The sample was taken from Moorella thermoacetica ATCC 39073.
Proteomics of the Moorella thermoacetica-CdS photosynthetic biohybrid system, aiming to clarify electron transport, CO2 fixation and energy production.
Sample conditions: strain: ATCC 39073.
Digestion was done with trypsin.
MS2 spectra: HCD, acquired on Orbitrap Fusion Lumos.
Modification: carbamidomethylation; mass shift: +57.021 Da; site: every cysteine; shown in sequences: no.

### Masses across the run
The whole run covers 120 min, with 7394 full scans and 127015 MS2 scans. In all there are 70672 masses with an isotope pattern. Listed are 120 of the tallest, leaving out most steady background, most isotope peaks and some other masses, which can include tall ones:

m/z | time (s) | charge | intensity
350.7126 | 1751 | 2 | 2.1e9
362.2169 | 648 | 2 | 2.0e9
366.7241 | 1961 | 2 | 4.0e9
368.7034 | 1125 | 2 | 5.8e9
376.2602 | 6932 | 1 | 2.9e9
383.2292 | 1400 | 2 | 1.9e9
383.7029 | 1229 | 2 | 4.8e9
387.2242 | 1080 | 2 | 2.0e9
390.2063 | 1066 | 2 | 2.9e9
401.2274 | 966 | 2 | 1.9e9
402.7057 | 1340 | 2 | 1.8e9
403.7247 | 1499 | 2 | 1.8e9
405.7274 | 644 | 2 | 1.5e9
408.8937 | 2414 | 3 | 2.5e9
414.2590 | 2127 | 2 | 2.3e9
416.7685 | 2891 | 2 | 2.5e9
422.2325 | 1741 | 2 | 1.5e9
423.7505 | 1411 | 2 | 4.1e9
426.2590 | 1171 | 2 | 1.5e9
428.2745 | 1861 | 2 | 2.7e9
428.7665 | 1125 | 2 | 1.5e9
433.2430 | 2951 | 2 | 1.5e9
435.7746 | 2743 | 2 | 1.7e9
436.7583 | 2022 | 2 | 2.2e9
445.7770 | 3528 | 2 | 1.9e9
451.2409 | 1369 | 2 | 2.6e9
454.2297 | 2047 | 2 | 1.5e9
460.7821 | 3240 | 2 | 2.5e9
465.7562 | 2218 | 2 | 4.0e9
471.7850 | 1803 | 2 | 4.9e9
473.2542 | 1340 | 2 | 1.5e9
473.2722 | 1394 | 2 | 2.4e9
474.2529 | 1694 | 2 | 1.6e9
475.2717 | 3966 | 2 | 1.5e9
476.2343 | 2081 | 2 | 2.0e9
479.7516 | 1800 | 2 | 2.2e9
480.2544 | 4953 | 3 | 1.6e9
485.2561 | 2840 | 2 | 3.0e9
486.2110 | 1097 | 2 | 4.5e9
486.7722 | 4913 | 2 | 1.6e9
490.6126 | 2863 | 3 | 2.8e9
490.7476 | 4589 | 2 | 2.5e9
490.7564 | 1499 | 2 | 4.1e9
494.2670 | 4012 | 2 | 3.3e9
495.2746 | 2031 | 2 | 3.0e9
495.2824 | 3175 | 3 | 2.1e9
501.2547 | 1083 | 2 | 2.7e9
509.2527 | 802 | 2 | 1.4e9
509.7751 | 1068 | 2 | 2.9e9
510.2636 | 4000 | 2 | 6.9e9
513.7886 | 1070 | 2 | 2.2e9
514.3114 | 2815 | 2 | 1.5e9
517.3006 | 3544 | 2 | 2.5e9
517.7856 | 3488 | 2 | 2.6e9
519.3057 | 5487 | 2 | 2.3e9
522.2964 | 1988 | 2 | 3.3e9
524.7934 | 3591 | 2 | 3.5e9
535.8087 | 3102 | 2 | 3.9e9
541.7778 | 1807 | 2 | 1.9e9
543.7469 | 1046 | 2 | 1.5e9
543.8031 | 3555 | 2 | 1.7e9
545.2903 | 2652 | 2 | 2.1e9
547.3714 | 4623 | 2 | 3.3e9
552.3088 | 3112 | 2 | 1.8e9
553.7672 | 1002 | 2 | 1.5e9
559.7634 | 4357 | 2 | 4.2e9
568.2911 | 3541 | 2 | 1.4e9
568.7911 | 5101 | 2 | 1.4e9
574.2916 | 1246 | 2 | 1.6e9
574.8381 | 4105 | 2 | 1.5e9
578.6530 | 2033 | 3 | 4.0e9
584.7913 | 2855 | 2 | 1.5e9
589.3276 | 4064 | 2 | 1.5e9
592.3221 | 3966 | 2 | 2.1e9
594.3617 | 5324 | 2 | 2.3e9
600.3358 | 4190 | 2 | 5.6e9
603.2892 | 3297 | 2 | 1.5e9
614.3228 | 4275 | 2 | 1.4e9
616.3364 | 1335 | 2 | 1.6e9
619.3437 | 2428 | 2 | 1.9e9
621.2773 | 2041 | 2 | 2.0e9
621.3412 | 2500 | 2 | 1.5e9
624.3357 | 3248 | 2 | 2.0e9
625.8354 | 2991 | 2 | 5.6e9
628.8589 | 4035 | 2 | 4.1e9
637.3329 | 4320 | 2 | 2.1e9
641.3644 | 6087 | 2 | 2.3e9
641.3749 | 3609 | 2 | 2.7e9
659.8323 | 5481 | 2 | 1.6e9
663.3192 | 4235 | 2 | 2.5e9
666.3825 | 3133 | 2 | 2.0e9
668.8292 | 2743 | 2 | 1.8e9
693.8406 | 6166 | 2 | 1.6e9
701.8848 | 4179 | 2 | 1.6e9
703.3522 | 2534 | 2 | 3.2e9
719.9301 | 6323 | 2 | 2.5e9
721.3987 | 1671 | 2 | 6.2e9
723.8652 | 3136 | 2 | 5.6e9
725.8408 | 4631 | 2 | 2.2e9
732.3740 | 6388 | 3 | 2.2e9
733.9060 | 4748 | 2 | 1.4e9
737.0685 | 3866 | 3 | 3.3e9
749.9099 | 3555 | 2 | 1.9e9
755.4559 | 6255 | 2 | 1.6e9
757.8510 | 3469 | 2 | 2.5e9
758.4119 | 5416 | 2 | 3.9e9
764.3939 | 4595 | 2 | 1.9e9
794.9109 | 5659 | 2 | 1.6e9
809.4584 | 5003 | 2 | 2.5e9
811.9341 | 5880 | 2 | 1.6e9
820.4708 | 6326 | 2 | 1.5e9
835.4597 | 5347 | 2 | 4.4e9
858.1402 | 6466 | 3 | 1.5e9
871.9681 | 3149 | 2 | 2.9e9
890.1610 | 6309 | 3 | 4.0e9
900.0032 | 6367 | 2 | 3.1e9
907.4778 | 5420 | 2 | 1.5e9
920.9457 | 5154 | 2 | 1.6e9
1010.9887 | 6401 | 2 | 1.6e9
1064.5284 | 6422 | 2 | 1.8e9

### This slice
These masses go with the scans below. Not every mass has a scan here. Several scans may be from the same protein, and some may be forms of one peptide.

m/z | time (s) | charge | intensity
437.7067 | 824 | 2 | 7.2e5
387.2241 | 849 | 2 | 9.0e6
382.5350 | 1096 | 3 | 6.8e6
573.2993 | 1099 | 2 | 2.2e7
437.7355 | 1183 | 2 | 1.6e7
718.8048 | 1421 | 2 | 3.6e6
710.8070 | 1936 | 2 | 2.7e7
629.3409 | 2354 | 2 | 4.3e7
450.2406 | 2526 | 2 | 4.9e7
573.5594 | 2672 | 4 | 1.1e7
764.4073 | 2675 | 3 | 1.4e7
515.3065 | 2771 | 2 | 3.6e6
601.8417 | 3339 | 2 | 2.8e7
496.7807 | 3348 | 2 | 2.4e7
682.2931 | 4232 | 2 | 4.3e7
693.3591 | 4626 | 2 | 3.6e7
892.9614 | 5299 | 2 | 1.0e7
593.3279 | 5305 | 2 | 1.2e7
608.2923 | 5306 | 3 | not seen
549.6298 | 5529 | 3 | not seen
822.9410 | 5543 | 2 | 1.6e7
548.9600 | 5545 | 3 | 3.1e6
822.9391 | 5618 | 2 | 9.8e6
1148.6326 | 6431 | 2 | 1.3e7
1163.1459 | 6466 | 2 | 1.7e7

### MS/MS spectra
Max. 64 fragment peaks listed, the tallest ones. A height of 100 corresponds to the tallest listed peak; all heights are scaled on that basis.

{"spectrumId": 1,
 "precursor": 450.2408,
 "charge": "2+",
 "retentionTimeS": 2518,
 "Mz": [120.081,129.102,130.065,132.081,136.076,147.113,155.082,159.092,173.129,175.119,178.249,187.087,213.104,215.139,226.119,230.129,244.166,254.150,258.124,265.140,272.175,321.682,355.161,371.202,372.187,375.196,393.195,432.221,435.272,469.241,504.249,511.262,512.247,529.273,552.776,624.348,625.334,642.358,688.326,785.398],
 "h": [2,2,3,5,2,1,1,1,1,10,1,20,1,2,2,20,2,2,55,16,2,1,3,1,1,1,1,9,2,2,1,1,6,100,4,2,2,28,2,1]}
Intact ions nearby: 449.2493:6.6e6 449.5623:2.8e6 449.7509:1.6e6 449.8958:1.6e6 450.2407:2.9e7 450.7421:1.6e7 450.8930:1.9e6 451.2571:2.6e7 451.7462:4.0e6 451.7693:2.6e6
Ranked matches:
1. AWLPGAER 90%
From: Type II secretion system protein E (GspE) (Moth_1554, Q2RI76)
Ions assigned: 175.119 [y1], 375.196 [y3], 432.221 [y4], 529.273 [y5], 265.140 [y5(2+)], 642.358 [y6], 321.682 [y6(2+)], 258.124 [b2], 511.262 [y5-18], 512.247 [y5-17], 624.348 [y6-18], 625.334 [y6-17], 230.129 [a2], 155.082 [internal PG], 226.119 [internal PGA], 355.161 [internal PGAE], 159.092 [immonium W]

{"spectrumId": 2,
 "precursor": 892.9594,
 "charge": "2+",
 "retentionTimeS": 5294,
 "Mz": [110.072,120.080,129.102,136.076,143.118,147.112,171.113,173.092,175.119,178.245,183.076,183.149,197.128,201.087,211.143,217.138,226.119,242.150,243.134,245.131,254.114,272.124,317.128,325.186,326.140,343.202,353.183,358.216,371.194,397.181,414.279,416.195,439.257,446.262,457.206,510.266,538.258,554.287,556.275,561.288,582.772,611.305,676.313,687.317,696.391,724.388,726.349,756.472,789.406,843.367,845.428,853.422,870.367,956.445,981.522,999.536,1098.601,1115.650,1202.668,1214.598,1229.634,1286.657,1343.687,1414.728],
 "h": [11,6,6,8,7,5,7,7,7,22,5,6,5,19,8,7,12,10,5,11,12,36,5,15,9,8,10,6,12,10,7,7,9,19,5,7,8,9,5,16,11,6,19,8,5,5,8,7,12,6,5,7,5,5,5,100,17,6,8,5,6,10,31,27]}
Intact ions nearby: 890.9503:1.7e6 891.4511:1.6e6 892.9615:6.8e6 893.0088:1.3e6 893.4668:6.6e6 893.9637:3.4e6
Ranked matches:
1. EAAVAGGMVPLIDDGLEK 99%
From: Type II secretion system protein E (GspE) (Moth_1554, Q2RI76)
Ions assigned: 147.112 [y1], 446.262 [y4], 561.288 [y5], 676.313 [y6], 789.406 [y7], 999.536 [y9], 1098.601 [y10], 1229.634 [y11], 1286.657 [y12], 1343.687 [y13], 1414.728 [y14], 201.087 [b2], 272.124 [b3], 371.194 [b4], 556.275 [b7], 687.317 [b8], 129.102 [y1-18], 981.522 [y9-18], 183.076 [b2-18], 254.114 [b3-18], 353.183 [b4-18], 538.258 [b7-18], 173.092 [a2], 143.118 [internal AV-28], 171.113 [internal AV], 183.149 [internal PL-28], 197.128 [internal VP], 211.143 [internal PL], 242.150 [internal AAV], 243.134 [internal LE], 317.128 [internal AGGM], 439.257 [internal PLID], 611.305 [internal PLIDDG]

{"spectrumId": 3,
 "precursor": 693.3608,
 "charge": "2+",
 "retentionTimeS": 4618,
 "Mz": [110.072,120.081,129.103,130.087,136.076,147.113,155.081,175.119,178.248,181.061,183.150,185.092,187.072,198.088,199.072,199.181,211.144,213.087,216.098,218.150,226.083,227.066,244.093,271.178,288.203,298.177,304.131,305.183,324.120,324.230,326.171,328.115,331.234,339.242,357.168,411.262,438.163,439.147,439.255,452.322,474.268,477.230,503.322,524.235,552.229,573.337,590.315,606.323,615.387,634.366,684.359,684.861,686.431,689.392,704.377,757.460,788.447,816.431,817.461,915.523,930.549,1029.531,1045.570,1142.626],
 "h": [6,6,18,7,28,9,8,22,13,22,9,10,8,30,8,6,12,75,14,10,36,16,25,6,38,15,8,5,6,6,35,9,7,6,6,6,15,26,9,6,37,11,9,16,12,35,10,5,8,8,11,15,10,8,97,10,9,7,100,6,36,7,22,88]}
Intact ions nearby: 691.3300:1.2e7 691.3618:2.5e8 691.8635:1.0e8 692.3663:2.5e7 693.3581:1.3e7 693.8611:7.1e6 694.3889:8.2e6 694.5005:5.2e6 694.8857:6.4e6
Ranked matches:
1. QDPDIIMVGEIR 99%
From: Type II secretion system protein E (GspE) (Moth_1554, Q2RI76)
Ions assigned: 175.119 [y1], 288.203 [y2], 474.268 [y4], 573.337 [y5], 704.377 [y6], 817.461 [y7], 930.549 [y8], 1045.570 [y9], 1142.626 [y10], 244.093 [b2], 271.178 [y2-17], 226.083 [b2-18], 227.066 [b2-17], 324.120 [b3-17], 438.163 [b4-18], 439.147 [b4-17], 552.229 [b5-17], 216.098 [a2], 684.359 [parent-18(2+)], 185.092 [internal DP-28], 213.087 [internal DP], 326.171 [internal PDI], 328.115 [internal DPD], 439.255 [internal PDII], 684.861 [parent-18(2+)+i]
Likely interfering peptide: GELGLQVVIGDGTK [z=2] - 147.113 [y1], 187.072 [b2], 305.183 [y3], 477.230 [y5], 590.315 [y6], 788.447 [y8]

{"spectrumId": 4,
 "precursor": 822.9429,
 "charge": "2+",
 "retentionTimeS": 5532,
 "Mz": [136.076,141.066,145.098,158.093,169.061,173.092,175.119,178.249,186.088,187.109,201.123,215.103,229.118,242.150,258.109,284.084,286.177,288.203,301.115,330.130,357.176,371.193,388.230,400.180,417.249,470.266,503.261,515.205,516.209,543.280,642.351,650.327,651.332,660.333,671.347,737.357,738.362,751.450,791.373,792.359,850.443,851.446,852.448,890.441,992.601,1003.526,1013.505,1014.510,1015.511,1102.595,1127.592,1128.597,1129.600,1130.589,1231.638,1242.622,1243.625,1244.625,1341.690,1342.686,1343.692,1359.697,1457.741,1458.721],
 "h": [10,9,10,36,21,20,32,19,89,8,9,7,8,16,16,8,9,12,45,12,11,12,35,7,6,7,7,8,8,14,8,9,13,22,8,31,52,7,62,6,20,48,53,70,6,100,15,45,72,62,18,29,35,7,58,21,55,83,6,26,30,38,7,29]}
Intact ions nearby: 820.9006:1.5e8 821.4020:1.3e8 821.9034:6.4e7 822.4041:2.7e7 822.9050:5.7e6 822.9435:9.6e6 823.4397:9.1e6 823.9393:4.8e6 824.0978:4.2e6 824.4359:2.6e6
Ranked matches:
1. TAIQEVLVMNEELR 90%
From: Type II secretion system protein E (GspE) (Moth_1554, Q2RI76)
Ions assigned: 175.119 [y1], 288.203 [y2], 417.249 [y3], 660.333 [y5], 791.373 [y6], 890.441 [y7], 1003.526 [y8], 1102.595 [y9], 1231.638 [y10], 1359.697 [y11], 173.092 [b2], 286.177 [b3], 543.280 [b5], 642.351 [b6], 158.093 [y1-17], 1341.690 [y11-18], 671.347 [y11-18(2+)], 145.098 [a2], 357.176 [internal QEV], 371.193 [internal IQE]

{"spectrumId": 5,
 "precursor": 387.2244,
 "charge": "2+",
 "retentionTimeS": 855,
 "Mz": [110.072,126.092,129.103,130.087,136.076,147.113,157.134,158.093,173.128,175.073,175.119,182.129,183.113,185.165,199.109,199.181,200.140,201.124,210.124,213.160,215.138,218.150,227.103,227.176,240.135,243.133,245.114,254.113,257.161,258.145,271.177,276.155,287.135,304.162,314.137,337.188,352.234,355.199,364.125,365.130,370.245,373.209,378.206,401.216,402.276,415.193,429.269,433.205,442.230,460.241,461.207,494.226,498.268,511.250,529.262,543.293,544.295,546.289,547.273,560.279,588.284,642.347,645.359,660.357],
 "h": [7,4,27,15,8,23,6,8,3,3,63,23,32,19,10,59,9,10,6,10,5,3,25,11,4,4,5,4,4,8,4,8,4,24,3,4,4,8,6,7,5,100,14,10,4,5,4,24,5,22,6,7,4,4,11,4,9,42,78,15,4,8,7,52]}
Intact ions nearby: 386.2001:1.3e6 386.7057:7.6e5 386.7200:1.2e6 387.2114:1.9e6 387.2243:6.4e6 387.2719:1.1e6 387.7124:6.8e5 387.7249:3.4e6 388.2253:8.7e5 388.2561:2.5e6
Ranked matches:
1. ILSSPEK 99%
From: Type II secretion system protein E (GspE) (Moth_1554, Q2RI76)
Ions assigned: 147.113 [y1], 276.155 [y2], 373.209 [y3], 460.241 [y4], 547.273 [y5], 660.357 [y6], 227.176 [b2], 129.103 [y1-18], 130.087 [y1-17], 258.145 [y2-18], 355.199 [y3-18], 442.230 [y4-18], 529.262 [y5-18], 642.347 [y6-18], 199.181 [a2], 173.128 [internal LS-28], 175.073 [internal SS], 183.113 [internal LS-18], 199.109 [internal PE-28], 201.124 [internal LS], 227.103 [internal PE], 314.137 [internal SPE]

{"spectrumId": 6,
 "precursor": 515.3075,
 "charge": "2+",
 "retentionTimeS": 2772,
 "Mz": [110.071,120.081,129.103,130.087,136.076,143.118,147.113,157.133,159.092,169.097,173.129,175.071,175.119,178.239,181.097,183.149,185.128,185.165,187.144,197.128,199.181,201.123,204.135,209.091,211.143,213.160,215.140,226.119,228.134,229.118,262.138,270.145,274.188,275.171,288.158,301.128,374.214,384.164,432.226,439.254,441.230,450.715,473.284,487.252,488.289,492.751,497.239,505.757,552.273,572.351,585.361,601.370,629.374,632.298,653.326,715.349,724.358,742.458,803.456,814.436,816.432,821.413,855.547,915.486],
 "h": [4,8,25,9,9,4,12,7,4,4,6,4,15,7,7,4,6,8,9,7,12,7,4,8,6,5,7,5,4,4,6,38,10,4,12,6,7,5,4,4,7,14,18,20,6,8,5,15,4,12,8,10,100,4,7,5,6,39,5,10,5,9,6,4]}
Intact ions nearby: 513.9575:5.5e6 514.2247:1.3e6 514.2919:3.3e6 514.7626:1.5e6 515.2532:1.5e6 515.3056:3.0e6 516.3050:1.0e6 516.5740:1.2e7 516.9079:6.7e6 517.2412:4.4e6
Ranked matches:
1. SSLIGVVAQR 99%
From: Type II secretion system protein E (GspE) (Moth_1554, Q2RI76)
Ions assigned: 175.119 [y1], 374.214 [y3], 473.284 [y4], 572.351 [y5], 629.374 [y6], 742.458 [y7], 855.547 [y8], 175.071 [b2], 288.158 [b3], 270.145 [b3-18]

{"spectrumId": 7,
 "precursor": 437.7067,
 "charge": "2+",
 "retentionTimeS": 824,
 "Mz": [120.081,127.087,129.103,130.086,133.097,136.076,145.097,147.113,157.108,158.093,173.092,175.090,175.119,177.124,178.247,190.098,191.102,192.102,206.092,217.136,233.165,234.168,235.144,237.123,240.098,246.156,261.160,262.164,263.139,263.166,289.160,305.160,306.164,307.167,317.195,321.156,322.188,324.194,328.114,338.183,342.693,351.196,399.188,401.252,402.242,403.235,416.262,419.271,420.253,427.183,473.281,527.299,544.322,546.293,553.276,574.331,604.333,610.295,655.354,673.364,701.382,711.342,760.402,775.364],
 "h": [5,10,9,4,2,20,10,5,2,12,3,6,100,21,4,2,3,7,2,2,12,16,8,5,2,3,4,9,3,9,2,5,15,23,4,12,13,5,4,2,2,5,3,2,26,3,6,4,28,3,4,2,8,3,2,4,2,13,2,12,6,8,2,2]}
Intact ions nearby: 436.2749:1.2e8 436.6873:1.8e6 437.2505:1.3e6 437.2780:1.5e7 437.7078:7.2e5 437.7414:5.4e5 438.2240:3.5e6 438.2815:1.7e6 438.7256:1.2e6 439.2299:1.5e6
Ranked matches:
1. YTGYTNR 95%
From: Type II secretion system protein E (GspE) (Moth_1554, Q2RI76)
Ions assigned: 175.119 [y1], 289.160 [y2], 553.276 [y4], 610.295 [y5], 711.342 [y6], 157.108 [y1-18], 158.093 [y1-17], 237.123 [a2], 136.076 [immonium Y]

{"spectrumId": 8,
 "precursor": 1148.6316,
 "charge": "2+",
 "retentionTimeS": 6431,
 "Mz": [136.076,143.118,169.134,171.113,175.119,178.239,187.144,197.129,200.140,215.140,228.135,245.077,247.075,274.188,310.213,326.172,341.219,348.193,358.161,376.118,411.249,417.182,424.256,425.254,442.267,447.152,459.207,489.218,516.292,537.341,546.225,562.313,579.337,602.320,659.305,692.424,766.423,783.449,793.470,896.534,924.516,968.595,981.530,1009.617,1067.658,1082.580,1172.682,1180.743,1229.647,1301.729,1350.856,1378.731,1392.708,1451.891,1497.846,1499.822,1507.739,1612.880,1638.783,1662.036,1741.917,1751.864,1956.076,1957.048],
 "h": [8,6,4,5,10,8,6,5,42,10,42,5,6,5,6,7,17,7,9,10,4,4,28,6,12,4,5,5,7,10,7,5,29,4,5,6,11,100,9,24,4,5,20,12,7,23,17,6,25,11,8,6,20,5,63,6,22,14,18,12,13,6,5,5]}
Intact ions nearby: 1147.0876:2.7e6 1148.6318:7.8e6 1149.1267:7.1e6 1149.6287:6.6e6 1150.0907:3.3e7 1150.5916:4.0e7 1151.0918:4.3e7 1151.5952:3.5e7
Ranked matches:
1. NIITIEDPVEYLLPGINQVR 99%
From: Type II secretion system protein E (GspE) (Moth_1554, Q2RI76)
Ions assigned: 175.119 [y1], 274.188 [y2], 516.292 [y4], 783.449 [y7], 896.534 [y8], 1009.617 [y9], 1172.682 [y10], 1301.729 [y11], 1497.846 [y13], 1612.880 [y14], 1741.917 [y15], 228.135 [b2], 341.219 [b3], 442.267 [b4], 766.423 [y7-17], 424.256 [b4-18], 537.341 [b5-18], 200.140 [a2], 143.118 [internal GI-28], 169.134 [internal PV-28], 171.113 [internal GI], 187.144 [internal IT-28], 197.129 [internal PV], 215.140 [internal IT], 245.077 [internal ED], 326.172 [internal PVE], 358.161 [internal IED], 459.207 [internal TIED], 602.320 [internal PVEYL], 136.076 [immonium Y]

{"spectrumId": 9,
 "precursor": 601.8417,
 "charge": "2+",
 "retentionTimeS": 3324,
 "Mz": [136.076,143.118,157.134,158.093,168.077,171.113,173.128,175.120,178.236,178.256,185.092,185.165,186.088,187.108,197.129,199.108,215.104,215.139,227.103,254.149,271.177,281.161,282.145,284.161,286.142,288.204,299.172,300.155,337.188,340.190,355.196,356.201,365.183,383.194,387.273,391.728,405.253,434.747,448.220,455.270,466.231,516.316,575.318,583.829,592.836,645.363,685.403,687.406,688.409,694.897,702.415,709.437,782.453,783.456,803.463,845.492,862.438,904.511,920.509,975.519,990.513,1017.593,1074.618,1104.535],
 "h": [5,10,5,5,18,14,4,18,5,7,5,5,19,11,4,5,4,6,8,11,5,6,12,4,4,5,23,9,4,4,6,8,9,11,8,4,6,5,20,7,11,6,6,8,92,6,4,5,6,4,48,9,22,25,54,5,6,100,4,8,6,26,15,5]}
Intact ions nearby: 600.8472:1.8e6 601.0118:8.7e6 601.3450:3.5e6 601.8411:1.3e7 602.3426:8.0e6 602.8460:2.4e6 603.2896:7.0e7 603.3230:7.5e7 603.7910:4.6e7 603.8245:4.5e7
Ranked matches:
1. QGITTVSEVLR 99%
From: Type II secretion system protein E (GspE) (Moth_1554, Q2RI76)
Ions assigned: 175.120 [y1], 288.204 [y2], 387.273 [y3], 516.316 [y4], 702.415 [y6], 803.463 [y7], 904.511 [y8], 1017.593 [y9], 1074.618 [y10], 186.088 [b2], 299.172 [b3], 168.077 [b2-18], 281.161 [b3-18], 282.145 [b3-17], 383.194 [b4-17], 158.093 [a2], 271.177 [a3], 592.836 [parent-18(2+)], 143.118 [internal GI-28], 171.113 [internal GI], 187.108 [internal VS], 197.129 [internal IT-18], 215.139 [internal IT]

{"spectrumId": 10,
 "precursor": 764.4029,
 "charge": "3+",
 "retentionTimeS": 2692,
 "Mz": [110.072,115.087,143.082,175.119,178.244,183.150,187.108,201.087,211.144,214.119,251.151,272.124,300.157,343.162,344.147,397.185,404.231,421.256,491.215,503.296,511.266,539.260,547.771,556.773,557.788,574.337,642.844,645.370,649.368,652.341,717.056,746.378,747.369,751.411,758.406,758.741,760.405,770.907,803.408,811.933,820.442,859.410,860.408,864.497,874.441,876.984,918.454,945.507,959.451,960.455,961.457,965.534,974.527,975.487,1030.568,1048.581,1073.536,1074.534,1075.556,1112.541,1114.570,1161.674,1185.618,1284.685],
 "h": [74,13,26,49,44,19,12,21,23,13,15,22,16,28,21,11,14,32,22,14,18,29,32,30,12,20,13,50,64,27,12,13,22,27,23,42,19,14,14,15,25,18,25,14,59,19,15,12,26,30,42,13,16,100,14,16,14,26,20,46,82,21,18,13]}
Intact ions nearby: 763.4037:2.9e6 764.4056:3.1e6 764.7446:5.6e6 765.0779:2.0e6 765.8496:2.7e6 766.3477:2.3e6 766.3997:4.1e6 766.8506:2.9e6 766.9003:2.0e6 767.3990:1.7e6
Ranked matches:
1. AATTGHLVLTTLHTNDAAGAVTR 90%
From: Type II secretion system protein E (GspE) (Moth_1554, Q2RI76)
Ions assigned: 175.119 [y1], 503.296 [y5], 574.337 [y6], 645.370 [y7], 760.405 [y8], 874.441 [y9], 975.487 [y10], 1112.541 [y11], 556.773 [y11(2+)], 770.907 [y15(2+)], 820.442 [y16(2+)], 876.984 [y17(2+)], 945.507 [y18(2+)], 717.056 [y21(3+)], 143.082 [b2], 539.260 [b6], 652.341 [b7], 751.411 [b8], 864.497 [b9], 965.534 [b10], 547.771 [y11-18(2+)], 811.933 [y16-17(2+)], 1048.581 [b11-18], 1161.674 [b12-18], 115.087 [a2], 511.266 [a6], 758.406 [parent-18(3+)], 758.741 [parent-17(3+)], 251.151 [internal HL], 397.185 [internal TTGH], 110.072 [immonium H]

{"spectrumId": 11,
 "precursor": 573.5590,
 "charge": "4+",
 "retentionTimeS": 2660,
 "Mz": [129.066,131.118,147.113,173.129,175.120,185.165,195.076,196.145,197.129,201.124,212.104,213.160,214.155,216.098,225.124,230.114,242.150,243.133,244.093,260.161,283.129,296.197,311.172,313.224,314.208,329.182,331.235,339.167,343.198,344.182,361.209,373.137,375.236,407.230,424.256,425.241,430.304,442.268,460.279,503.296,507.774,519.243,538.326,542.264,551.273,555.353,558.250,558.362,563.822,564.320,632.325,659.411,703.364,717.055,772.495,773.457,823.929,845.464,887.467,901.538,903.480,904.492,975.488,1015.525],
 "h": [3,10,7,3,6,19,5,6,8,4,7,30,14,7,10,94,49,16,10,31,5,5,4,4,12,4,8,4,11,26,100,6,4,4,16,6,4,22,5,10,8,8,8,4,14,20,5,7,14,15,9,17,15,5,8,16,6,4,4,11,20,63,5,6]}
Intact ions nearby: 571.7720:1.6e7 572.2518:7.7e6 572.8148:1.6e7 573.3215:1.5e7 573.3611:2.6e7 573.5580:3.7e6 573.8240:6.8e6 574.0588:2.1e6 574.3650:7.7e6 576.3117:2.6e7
Same neutral mass as scan 10, in a different charge state. Shared peaks include scan 10's y1, y5, y10 and y21(3+).
Ranked matches:
1. AATTGHLVLTTLHTNDAAGAVTR 90%
From: Type II secretion system protein E (GspE) (Moth_1554, Q2RI76)
Ions assigned: 175.120 [y1], 375.236 [y3], 503.296 [y5], 975.488 [y10], 717.055 [y21(3+)], 823.929 [b16(2+)]
Likely interfering peptide: QISLAIDQEK [z=2] - 147.113 [y1], 242.150 [b2], 329.182 [b3], 442.268 [b4], 519.243 [y4], 632.325 [y5], 703.364 [y6], 903.480 [y8]

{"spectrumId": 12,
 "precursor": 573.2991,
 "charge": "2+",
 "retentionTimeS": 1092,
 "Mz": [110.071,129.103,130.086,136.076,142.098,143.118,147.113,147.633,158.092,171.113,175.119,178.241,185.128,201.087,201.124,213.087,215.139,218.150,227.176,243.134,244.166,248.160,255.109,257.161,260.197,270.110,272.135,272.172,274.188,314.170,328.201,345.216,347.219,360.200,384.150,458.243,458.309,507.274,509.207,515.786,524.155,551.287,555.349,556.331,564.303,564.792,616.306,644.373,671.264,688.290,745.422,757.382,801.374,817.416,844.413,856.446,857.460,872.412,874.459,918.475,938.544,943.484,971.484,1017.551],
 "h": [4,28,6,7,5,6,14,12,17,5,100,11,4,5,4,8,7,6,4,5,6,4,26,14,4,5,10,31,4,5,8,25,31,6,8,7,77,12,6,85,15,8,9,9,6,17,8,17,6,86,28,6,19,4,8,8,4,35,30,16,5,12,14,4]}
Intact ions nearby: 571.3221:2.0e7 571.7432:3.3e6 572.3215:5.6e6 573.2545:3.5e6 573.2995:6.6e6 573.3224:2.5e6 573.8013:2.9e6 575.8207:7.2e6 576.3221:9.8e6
Ranked matches:
1. DRETADIAVR 99%
From: Type II secretion system protein E (GspE) (Moth_1554, Q2RI76)
Ions assigned: 175.119 [y1], 274.188 [y2], 458.309 [y4], 644.373 [y6], 745.422 [y7], 874.459 [y8], 515.786 [y9(2+)], 272.135 [b2], 688.290 [b6], 801.374 [b7], 872.412 [b8], 971.484 [b9], 158.092 [y1-17], 257.161 [y2-17], 328.201 [y3-17], 856.446 [y8-18], 507.274 [y9-17(2+)], 255.109 [b2-17], 384.150 [b3-17], 671.264 [b6-17], 844.413 [a8], 943.484 [a9], 564.792 [parent-17(2+)], 143.118 [internal AV-28], 171.113 [internal AV], 185.128 [internal IA]

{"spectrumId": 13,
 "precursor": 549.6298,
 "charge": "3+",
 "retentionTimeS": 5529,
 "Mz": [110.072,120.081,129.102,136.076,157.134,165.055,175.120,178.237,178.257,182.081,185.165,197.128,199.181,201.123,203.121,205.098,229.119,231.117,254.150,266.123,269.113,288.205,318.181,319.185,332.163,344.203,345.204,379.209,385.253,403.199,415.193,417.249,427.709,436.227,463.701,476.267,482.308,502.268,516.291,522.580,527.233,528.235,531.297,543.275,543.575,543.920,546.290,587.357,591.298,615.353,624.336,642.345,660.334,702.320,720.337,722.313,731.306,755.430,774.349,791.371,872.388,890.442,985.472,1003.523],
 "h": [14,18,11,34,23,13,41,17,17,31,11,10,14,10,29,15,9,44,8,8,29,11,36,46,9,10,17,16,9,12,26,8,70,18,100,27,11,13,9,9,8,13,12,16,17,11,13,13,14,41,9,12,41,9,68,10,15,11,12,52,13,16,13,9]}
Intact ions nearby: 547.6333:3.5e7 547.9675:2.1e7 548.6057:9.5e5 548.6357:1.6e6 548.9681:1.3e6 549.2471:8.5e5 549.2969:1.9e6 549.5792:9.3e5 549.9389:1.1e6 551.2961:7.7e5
Ranked matches:
1. TAIQEVLVMNEELR at M+2 99%
From: Type II secretion system protein E (GspE) (Moth_1554, Q2RI76)
Ions assigned: 175.120 [y1], 288.205 [y2], 417.249 [y3], 546.290 [y4], 660.334 [y5], 791.371 [y6], 890.442 [y7], 1003.523 [y8], 502.268 [y8(2+)], 543.275 [b5], 642.345 [b6], 755.430 [b7], 774.349 [y6-17], 624.336 [b6-18], 344.203 [internal LVM]

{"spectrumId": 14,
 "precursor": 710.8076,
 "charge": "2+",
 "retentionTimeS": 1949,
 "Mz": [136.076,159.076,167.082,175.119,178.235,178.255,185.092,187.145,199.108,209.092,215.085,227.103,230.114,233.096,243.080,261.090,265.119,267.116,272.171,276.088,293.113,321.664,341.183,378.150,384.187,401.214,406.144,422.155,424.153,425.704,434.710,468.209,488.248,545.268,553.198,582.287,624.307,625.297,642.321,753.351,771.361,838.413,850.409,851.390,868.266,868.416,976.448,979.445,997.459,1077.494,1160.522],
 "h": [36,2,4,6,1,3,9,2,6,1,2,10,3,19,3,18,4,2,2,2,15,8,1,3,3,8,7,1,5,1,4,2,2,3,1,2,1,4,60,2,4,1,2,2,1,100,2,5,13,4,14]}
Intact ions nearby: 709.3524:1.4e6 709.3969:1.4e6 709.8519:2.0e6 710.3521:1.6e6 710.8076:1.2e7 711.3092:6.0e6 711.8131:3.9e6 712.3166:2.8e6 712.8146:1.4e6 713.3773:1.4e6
Ranked matches:
1. EMYEPEPGSPER 99%
From: Type II secretion system protein E (GspE) (Moth_1554, Q2RI76)
Ions assigned: 175.119 [y1], 401.214 [y3], 488.248 [y4], 545.268 [y5], 642.321 [y6], 321.664 [y6(2+)], 771.361 [y7], 868.416 [y8], 434.710 [y8(2+)], 997.459 [y9], 1160.522 [y10], 261.090 [b2], 424.153 [b3], 553.198 [b4], 384.187 [y3-17], 624.307 [y6-18], 625.297 [y6-17], 753.351 [y7-18], 850.409 [y8-18], 851.390 [y8-17], 425.704 [y8-18(2+)], 979.445 [y9-18], 243.080 [b2-18], 406.144 [b3-18], 233.096 [a2], 167.082 [internal SP-18], 185.092 [internal SP], 199.108 [internal EP-28], 209.092 [internal EP-18], 227.103 [internal EP], 265.119 [internal YE-28], 293.113 [internal YE], 468.209 [internal PEPGS], 136.076 [immonium Y]

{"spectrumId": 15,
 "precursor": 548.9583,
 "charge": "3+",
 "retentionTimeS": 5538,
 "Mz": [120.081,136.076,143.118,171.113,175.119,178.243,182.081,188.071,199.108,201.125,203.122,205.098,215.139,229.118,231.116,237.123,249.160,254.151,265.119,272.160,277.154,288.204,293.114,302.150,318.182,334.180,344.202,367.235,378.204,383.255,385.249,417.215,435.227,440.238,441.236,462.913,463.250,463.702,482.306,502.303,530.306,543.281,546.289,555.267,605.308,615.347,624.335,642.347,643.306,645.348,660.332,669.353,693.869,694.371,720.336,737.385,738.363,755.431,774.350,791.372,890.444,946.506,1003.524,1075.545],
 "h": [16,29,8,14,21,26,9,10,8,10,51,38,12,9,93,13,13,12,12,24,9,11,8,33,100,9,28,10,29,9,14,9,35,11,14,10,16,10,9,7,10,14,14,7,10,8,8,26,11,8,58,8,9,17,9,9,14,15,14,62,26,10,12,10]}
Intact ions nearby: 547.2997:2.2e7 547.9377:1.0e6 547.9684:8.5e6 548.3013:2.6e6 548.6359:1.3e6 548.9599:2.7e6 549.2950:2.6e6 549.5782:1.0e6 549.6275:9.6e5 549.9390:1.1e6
Same neutral mass as scan 4, at another charge and at about the same time. Shared peaks include scan 4's b5, b6, y1, y2, y5, y6, y7 and y8.
Ranked matches:
1. TAIQEVLVMNEELR 99%
From: Type II secretion system protein E (GspE) (Moth_1554, Q2RI76)
Ions assigned: 175.119 [y1], 288.204 [y2], 546.289 [y4], 660.332 [y5], 791.372 [y6], 890.444 [y7], 1003.524 [y8], 543.281 [b5], 642.347 [b6], 755.431 [b7], 643.306 [y5-17], 774.350 [y6-17], 624.335 [b6-18], 344.202 [internal LVM]

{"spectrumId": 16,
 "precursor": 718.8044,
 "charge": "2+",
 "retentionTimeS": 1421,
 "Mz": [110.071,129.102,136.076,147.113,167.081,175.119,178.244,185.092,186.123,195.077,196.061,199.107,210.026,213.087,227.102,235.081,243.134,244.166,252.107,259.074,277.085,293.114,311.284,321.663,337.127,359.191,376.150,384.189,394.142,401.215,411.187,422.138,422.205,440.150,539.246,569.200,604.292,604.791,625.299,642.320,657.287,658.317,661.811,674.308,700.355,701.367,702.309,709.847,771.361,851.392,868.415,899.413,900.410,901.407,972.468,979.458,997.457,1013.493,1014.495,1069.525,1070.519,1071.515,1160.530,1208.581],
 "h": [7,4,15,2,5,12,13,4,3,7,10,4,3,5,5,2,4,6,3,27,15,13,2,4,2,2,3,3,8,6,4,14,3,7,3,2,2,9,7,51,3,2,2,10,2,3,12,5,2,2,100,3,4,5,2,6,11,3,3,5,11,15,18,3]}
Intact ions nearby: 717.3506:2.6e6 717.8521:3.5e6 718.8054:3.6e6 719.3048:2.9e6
Compared with scan 14, this peptide measures about 15.99 Da heavier. Recurring here: scan 14's y1, y3, y6, y6(2+), y7, y8, y9 and y10. Moved by the same mass: scan 14's b2 to 277.085, b3 to 440.150.
Ranked matches:
1. EM[Oxidation]YEPEPGSPER 99%
From: Type II secretion system protein E (GspE) (Moth_1554, Q2RI76)
Ions assigned: 175.119 [y1], 401.215 [y3], 642.320 [y6], 321.663 [y6(2+)], 771.361 [y7], 868.415 [y8], 997.457 [y9], 1160.530 [y10], 277.085 [b2], 440.150 [b3], 384.189 [y3-17], 625.299 [y6-17], 851.392 [y8-17], 979.458 [y9-18], 213.087 [b2-64], 259.074 [b2-18], 376.150 [b3-64], 422.138 [b3-18], 167.081 [internal SP-18], 185.092 [internal SP], 199.107 [internal EP-28], 227.102 [internal EP], 293.114 [internal YE], 136.076 [immonium Y]

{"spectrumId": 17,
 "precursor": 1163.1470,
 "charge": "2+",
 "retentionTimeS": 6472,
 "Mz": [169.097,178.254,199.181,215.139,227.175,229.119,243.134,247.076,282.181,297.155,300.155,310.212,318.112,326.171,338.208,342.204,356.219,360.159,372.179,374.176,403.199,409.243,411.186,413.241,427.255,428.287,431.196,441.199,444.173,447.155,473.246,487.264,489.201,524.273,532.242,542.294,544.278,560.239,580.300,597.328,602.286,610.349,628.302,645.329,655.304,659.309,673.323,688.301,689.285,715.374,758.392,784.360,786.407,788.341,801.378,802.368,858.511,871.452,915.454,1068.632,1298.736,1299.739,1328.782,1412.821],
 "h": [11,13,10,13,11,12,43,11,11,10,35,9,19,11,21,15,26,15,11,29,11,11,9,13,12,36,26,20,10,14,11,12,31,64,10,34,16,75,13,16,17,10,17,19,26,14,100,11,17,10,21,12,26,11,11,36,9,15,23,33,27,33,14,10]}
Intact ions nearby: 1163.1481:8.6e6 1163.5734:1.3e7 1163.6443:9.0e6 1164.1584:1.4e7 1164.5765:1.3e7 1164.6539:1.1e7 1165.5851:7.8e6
Ranked matches:
1. LLDQEAMLLPLDDLGFLPAIK 90%
From: Type II secretion system protein E (GspE) (Moth_1554, Q2RI76)
Ions assigned: 428.287 [y4], 1298.736 [y12], 227.175 [b2], 342.204 [b3], 801.378 [b7], 784.360 [b7-17], 199.181 [a2], 1299.739 [y12+i]

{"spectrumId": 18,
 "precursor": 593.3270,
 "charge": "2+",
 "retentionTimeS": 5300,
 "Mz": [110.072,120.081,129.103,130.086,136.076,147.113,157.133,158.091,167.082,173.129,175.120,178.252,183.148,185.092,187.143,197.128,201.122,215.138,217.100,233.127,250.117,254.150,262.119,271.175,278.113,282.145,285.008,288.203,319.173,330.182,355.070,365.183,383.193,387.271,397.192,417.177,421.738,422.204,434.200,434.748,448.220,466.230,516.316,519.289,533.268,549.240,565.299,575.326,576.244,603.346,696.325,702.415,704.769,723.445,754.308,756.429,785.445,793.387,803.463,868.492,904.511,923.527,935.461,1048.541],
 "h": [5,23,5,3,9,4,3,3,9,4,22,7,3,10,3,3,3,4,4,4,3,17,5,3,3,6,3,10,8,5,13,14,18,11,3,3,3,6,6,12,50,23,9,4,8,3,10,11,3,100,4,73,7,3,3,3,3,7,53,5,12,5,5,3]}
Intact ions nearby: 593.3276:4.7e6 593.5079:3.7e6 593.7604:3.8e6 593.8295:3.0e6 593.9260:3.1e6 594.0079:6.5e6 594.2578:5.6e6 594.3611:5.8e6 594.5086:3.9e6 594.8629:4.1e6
Against scan 9, this peptide measures about 17.03 Da lighter. Shared peaks include that scan's y1, y2, y3, y4, y6, y7 and y8. Shifted by that mass: scan 9's b3 to 282.145.
Ranked matches:
1. [Gln->pyro-Glu]-QGITTVSEVLR 99%
From: Type II secretion system protein E (GspE) (Moth_1554, Q2RI76)
Ions assigned: 175.120 [y1], 288.203 [y2], 387.271 [y3], 516.316 [y4], 603.346 [y5], 702.415 [y6], 803.463 [y7], 904.511 [y8], 282.145 [b3], 383.193 [b4], 158.091 [y1-17], 271.175 [y2-17], 785.445 [y7-18], 365.183 [b4-18], 466.230 [b5-18], 565.299 [b6-18], 254.150 [a3], 173.129 [internal TV-28], 187.143 [internal IT-28], 197.128 [internal IT-18], 201.122 [internal TV], 215.138 [internal IT]

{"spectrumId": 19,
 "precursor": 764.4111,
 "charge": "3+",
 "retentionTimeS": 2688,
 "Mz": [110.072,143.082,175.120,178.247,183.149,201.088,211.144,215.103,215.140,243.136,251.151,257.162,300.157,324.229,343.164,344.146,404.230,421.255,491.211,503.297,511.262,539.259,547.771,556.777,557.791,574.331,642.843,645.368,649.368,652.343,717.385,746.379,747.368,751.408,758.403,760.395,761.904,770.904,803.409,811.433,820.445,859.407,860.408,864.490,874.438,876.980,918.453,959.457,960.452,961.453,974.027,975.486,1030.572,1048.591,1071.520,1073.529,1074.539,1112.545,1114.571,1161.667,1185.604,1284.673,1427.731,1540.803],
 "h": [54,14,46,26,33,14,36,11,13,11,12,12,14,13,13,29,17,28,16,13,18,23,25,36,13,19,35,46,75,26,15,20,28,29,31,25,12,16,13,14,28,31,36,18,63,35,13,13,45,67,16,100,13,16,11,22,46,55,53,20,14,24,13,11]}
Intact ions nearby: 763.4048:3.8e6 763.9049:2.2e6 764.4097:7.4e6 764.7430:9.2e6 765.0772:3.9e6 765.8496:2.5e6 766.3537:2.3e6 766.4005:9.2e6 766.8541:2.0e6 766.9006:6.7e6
Same neutral mass as scan 11, at another charge and at about the same time. Shared peaks include scan 11's y1, y5 and y10.
Ranked matches:
1. AATTGHLVLTTLHTNDAAGAVTR 99%
From: Type II secretion system protein E (GspE) (Moth_1554, Q2RI76)
Ions assigned: 175.120 [y1], 503.297 [y5], 574.331 [y6], 645.368 [y7], 760.395 [y8], 874.438 [y9], 975.486 [y10], 1112.545 [y11], 556.777 [y11(2+)], 1427.731 [y14], 1540.803 [y15], 770.904 [y15(2+)], 820.445 [y16(2+)], 876.980 [y17(2+)], 974.027 [y19(2+)], 143.082 [b2], 539.259 [b6], 652.343 [b7], 751.408 [b8], 864.490 [b9], 547.771 [y11-18(2+)], 761.904 [y15-18(2+)], 811.433 [y16-18(2+)], 1048.591 [b11-18], 1161.667 [b12-18], 511.262 [a6], 758.403 [parent-18(3+)], 215.140 [internal LT], 251.151 [internal HL], 110.072 [immonium H]

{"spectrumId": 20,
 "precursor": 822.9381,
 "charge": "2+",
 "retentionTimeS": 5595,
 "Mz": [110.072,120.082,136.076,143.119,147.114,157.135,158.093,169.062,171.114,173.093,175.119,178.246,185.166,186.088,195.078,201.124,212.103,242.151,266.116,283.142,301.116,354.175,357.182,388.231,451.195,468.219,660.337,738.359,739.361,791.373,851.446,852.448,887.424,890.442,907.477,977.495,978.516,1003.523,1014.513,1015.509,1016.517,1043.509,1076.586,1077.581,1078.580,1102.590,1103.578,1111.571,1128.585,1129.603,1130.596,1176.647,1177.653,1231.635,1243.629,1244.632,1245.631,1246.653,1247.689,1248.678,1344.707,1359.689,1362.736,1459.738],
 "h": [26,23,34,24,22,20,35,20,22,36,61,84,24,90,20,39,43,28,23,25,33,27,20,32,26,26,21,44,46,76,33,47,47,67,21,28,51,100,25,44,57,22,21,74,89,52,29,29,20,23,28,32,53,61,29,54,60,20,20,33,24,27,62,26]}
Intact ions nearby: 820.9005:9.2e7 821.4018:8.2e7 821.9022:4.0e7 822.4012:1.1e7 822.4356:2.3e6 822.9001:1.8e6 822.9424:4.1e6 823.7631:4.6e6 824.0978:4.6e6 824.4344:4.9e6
The same neutral mass as scan 15, in a different charge state. Shared peaks include that scan's y1, y5, y6, y7 and y8.
Ranked matches:
1. TAIQEVLVMNEELR 99%
From: Type II secretion system protein E (GspE) (Moth_1554, Q2RI76)
Ions assigned: 175.119 [y1], 660.337 [y5], 791.373 [y6], 890.442 [y7], 1003.523 [y8], 1102.590 [y9], 1231.635 [y10], 1359.689 [y11], 173.093 [b2], 158.093 [y1-17]

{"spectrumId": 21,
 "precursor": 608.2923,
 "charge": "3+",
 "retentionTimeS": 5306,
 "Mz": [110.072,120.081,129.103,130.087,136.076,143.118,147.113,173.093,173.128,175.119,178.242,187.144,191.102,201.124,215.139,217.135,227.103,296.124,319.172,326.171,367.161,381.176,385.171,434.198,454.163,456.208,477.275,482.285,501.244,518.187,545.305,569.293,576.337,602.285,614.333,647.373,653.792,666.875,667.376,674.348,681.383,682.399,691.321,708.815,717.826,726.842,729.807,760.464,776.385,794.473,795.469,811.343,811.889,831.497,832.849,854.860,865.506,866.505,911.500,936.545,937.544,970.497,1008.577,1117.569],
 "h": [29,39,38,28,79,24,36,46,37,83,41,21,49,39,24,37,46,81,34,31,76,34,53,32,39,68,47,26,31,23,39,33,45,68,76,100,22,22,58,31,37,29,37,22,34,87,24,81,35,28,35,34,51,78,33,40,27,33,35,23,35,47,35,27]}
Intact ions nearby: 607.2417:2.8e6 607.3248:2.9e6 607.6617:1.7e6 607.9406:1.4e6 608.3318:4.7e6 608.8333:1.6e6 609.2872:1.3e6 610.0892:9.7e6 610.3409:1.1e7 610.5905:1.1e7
Ranked matches:
1. EAAVAGGMVPLIDDGLEK + a calcium ion in place of two protons (+37.947 Da) (site open) 35%
2. something else 65%
From: Type II secretion system protein E (GspE) (Moth_1554, Q2RI76), if the peptide is right
Ions assigned: 147.113 [y1], 691.321 [y13(2+)], 726.842 [y14(2+)], 776.385 [y15(2+)], 811.889 [y16(2+)], 129.103 [y1-18], 130.087 [y1-17], 717.826 [y14-18(2+)], 173.093 [a2], 602.285 [parent-18(3+)]

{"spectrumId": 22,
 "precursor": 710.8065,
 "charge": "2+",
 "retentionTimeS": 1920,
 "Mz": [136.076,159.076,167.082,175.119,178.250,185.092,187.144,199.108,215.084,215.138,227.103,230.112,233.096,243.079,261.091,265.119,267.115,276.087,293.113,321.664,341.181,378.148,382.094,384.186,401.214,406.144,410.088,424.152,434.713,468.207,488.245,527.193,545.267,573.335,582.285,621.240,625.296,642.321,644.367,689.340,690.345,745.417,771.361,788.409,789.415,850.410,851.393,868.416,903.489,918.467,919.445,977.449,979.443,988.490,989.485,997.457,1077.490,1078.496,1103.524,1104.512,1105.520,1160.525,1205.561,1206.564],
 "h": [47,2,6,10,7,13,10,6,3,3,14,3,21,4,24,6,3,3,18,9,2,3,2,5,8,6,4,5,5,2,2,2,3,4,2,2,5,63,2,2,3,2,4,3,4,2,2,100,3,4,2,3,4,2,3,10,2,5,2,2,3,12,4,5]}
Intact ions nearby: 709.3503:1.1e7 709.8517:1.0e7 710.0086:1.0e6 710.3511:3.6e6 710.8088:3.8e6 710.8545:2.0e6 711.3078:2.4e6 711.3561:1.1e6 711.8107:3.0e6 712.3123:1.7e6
The same precursor as scan 14 and at about the same time. Recurring here: that scan's y5, y6, y6(2+), y7, y8, y8(2+), y9 and y10.
Ranked matches:
1. EMYEPEPGSPER 99%
From: Type II secretion system protein E (GspE) (Moth_1554, Q2RI76)
Ions assigned: 175.119 [y1], 401.214 [y3], 488.245 [y4], 545.267 [y5], 642.321 [y6], 321.664 [y6(2+)], 771.361 [y7], 868.416 [y8], 434.713 [y8(2+)], 997.457 [y9], 1160.525 [y10], 261.091 [b2], 424.152 [b3], 384.186 [y3-17], 625.296 [y6-17], 850.410 [y8-18], 851.393 [y8-17], 979.443 [y9-18], 243.079 [b2-18], 406.144 [b3-18], 233.096 [a2], 167.082 [internal SP-18], 185.092 [internal SP], 199.108 [internal EP-28], 227.103 [internal EP], 265.119 [internal YE-28], 293.113 [internal YE], 468.207 [internal PEPGS], 136.076 [immonium Y]

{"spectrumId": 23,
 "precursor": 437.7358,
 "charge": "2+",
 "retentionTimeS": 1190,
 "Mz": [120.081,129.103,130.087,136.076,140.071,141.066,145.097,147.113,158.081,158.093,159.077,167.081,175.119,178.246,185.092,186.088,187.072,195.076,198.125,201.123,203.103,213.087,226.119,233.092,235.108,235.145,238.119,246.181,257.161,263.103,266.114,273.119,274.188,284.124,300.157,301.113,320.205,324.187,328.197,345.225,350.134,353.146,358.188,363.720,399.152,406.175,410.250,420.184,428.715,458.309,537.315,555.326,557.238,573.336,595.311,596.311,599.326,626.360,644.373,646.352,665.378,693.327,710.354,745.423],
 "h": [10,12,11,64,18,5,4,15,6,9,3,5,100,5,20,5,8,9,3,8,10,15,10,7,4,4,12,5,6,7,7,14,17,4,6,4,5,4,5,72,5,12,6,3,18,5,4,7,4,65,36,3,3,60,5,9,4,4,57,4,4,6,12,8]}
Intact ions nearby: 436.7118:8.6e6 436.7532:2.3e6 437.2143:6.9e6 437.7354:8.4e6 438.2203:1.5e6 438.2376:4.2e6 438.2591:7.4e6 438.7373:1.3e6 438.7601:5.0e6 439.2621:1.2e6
Relative to scan 12, this peptide measures about 271.13 Da lighter. Shared peaks include scan 12's y1, y2, y4, y6 and y7.
Ranked matches:
1. ETADIAVR 99%
From: Type II secretion system protein E (GspE) (Moth_1554, Q2RI76)
Ions assigned: 175.119 [y1], 274.188 [y2], 345.225 [y3], 458.309 [y4], 573.336 [y5], 644.373 [y6], 745.423 [y7], 158.093 [y1-17], 257.161 [y2-17], 328.197 [y3-17], 555.326 [y5-18], 626.360 [y6-18], 213.087 [b2-18], 284.124 [b3-18], 399.152 [b4-18], 203.103 [a2], 159.077 [internal AD-28], 187.072 [internal AD], 300.157 [internal ADI]

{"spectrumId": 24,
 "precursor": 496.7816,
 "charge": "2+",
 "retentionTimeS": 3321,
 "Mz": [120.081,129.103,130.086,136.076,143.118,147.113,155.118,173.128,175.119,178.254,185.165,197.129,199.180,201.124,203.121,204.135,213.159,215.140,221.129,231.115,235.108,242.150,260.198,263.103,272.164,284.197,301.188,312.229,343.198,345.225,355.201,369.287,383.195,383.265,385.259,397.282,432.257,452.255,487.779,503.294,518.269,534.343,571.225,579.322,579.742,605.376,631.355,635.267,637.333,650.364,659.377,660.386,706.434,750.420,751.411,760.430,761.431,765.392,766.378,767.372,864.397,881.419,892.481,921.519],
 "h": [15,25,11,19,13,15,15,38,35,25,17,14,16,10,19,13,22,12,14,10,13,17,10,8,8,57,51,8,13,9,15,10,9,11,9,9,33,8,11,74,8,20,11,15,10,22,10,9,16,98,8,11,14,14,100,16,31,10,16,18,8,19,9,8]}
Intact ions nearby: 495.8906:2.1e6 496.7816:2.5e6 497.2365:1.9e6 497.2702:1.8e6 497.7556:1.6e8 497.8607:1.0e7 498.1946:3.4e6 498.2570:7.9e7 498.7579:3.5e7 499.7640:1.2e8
Ranked matches:
1. AGLTFASGLR 99%
From: Type II secretion system protein E (GspE) (Moth_1554, Q2RI76)
Ions assigned: 175.119 [y1], 345.225 [y3], 432.257 [y4], 503.294 [y5], 650.364 [y6], 751.411 [y7], 921.519 [y9], 242.150 [b3], 343.198 [b4], 452.255 [y9-18(2+)], 487.779 [parent-18(2+)], 120.081 [immonium F]

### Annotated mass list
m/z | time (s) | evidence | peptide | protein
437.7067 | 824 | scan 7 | YTGYTNR | Type II secretion system protein E (GspE) (Q2RI76)
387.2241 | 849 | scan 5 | ILSSPEK | Type II secretion system protein E (GspE) (Q2RI76)
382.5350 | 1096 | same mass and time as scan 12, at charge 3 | DRETADIAVR | Type II secretion system protein E (GspE) (Q2RI76)
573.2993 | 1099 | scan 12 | DRETADIAVR | Type II secretion system protein E (GspE) (Q2RI76)
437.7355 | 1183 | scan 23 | ETADIAVR | Type II secretion system protein E (GspE) (Q2RI76)
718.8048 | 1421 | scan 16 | EM[Oxidation]YEPEPGSPER | Type II secretion system protein E (GspE) (Q2RI76)
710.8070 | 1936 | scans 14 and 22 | EMYEPEPGSPER | Type II secretion system protein E (GspE) (Q2RI76)
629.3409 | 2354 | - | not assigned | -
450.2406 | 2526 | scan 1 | AWLPGAER | Type II secretion system protein E (GspE) (Q2RI76)
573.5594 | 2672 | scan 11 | AATTGHLVLTTLHTNDAAGAVTR | Type II secretion system protein E (GspE) (Q2RI76)
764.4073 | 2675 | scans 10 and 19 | AATTGHLVLTTLHTNDAAGAVTR | Type II secretion system protein E (GspE) (Q2RI76)
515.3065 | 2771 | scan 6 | SSLIGVVAQR | Type II secretion system protein E (GspE) (Q2RI76)
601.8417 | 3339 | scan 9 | QGITTVSEVLR | Type II secretion system protein E (GspE) (Q2RI76)
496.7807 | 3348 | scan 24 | AGLTFASGLR | Type II secretion system protein E (GspE) (Q2RI76)
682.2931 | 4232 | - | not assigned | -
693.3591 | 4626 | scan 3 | QDPDIIMVGEIR | Type II secretion system protein E (GspE) (Q2RI76)
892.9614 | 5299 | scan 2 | EAAVAGGMVPLIDDGLEK | Type II secretion system protein E (GspE) (Q2RI76)
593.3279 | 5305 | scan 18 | [Gln->pyro-Glu]-QGITTVSEVLR | Type II secretion system protein E (GspE) (Q2RI76)
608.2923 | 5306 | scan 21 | EAAVAGGMVPLIDDGLEK + a calcium ion in place of two protons (+37.947 Da) (site open) (only a guess) | Type II secretion system protein E (GspE) (Q2RI76), if the peptide is right
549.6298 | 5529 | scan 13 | TAIQEVLVMNEELR at M+2 | Type II secretion system protein E (GspE) (Q2RI76)
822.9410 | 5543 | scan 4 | TAIQEVLVMNEELR | Type II secretion system protein E (GspE) (Q2RI76)
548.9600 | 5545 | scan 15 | TAIQEVLVMNEELR | Type II secretion system protein E (GspE) (Q2RI76)
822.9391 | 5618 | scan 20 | TAIQEVLVMNEELR | Type II secretion system protein E (GspE) (Q2RI76)
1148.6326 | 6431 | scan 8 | NIITIEDPVEYLLPGINQVR | Type II secretion system protein E (GspE) (Q2RI76)
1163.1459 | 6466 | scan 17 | LLDQEAMLLPLDDLGFLPAIK | Type II secretion system protein E (GspE) (Q2RI76)

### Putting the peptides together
- Scans 1, 2, 3, 4, 5, 6, 7, 8, 9, 10, 11, 12, 13, 14, 15, 16, 17, 18, 19, 20, 22, 23 and 24: 15 peptides of Type II secretion system protein E (GspE) (Moth_1554, Q2RI76). These scans cover residues 276-296, 330-356, 361-370, 375-419, 432-441, 452-471, 483-503, 517-534 and 537-547 of its 553 residues. Scan 21 may belong here too.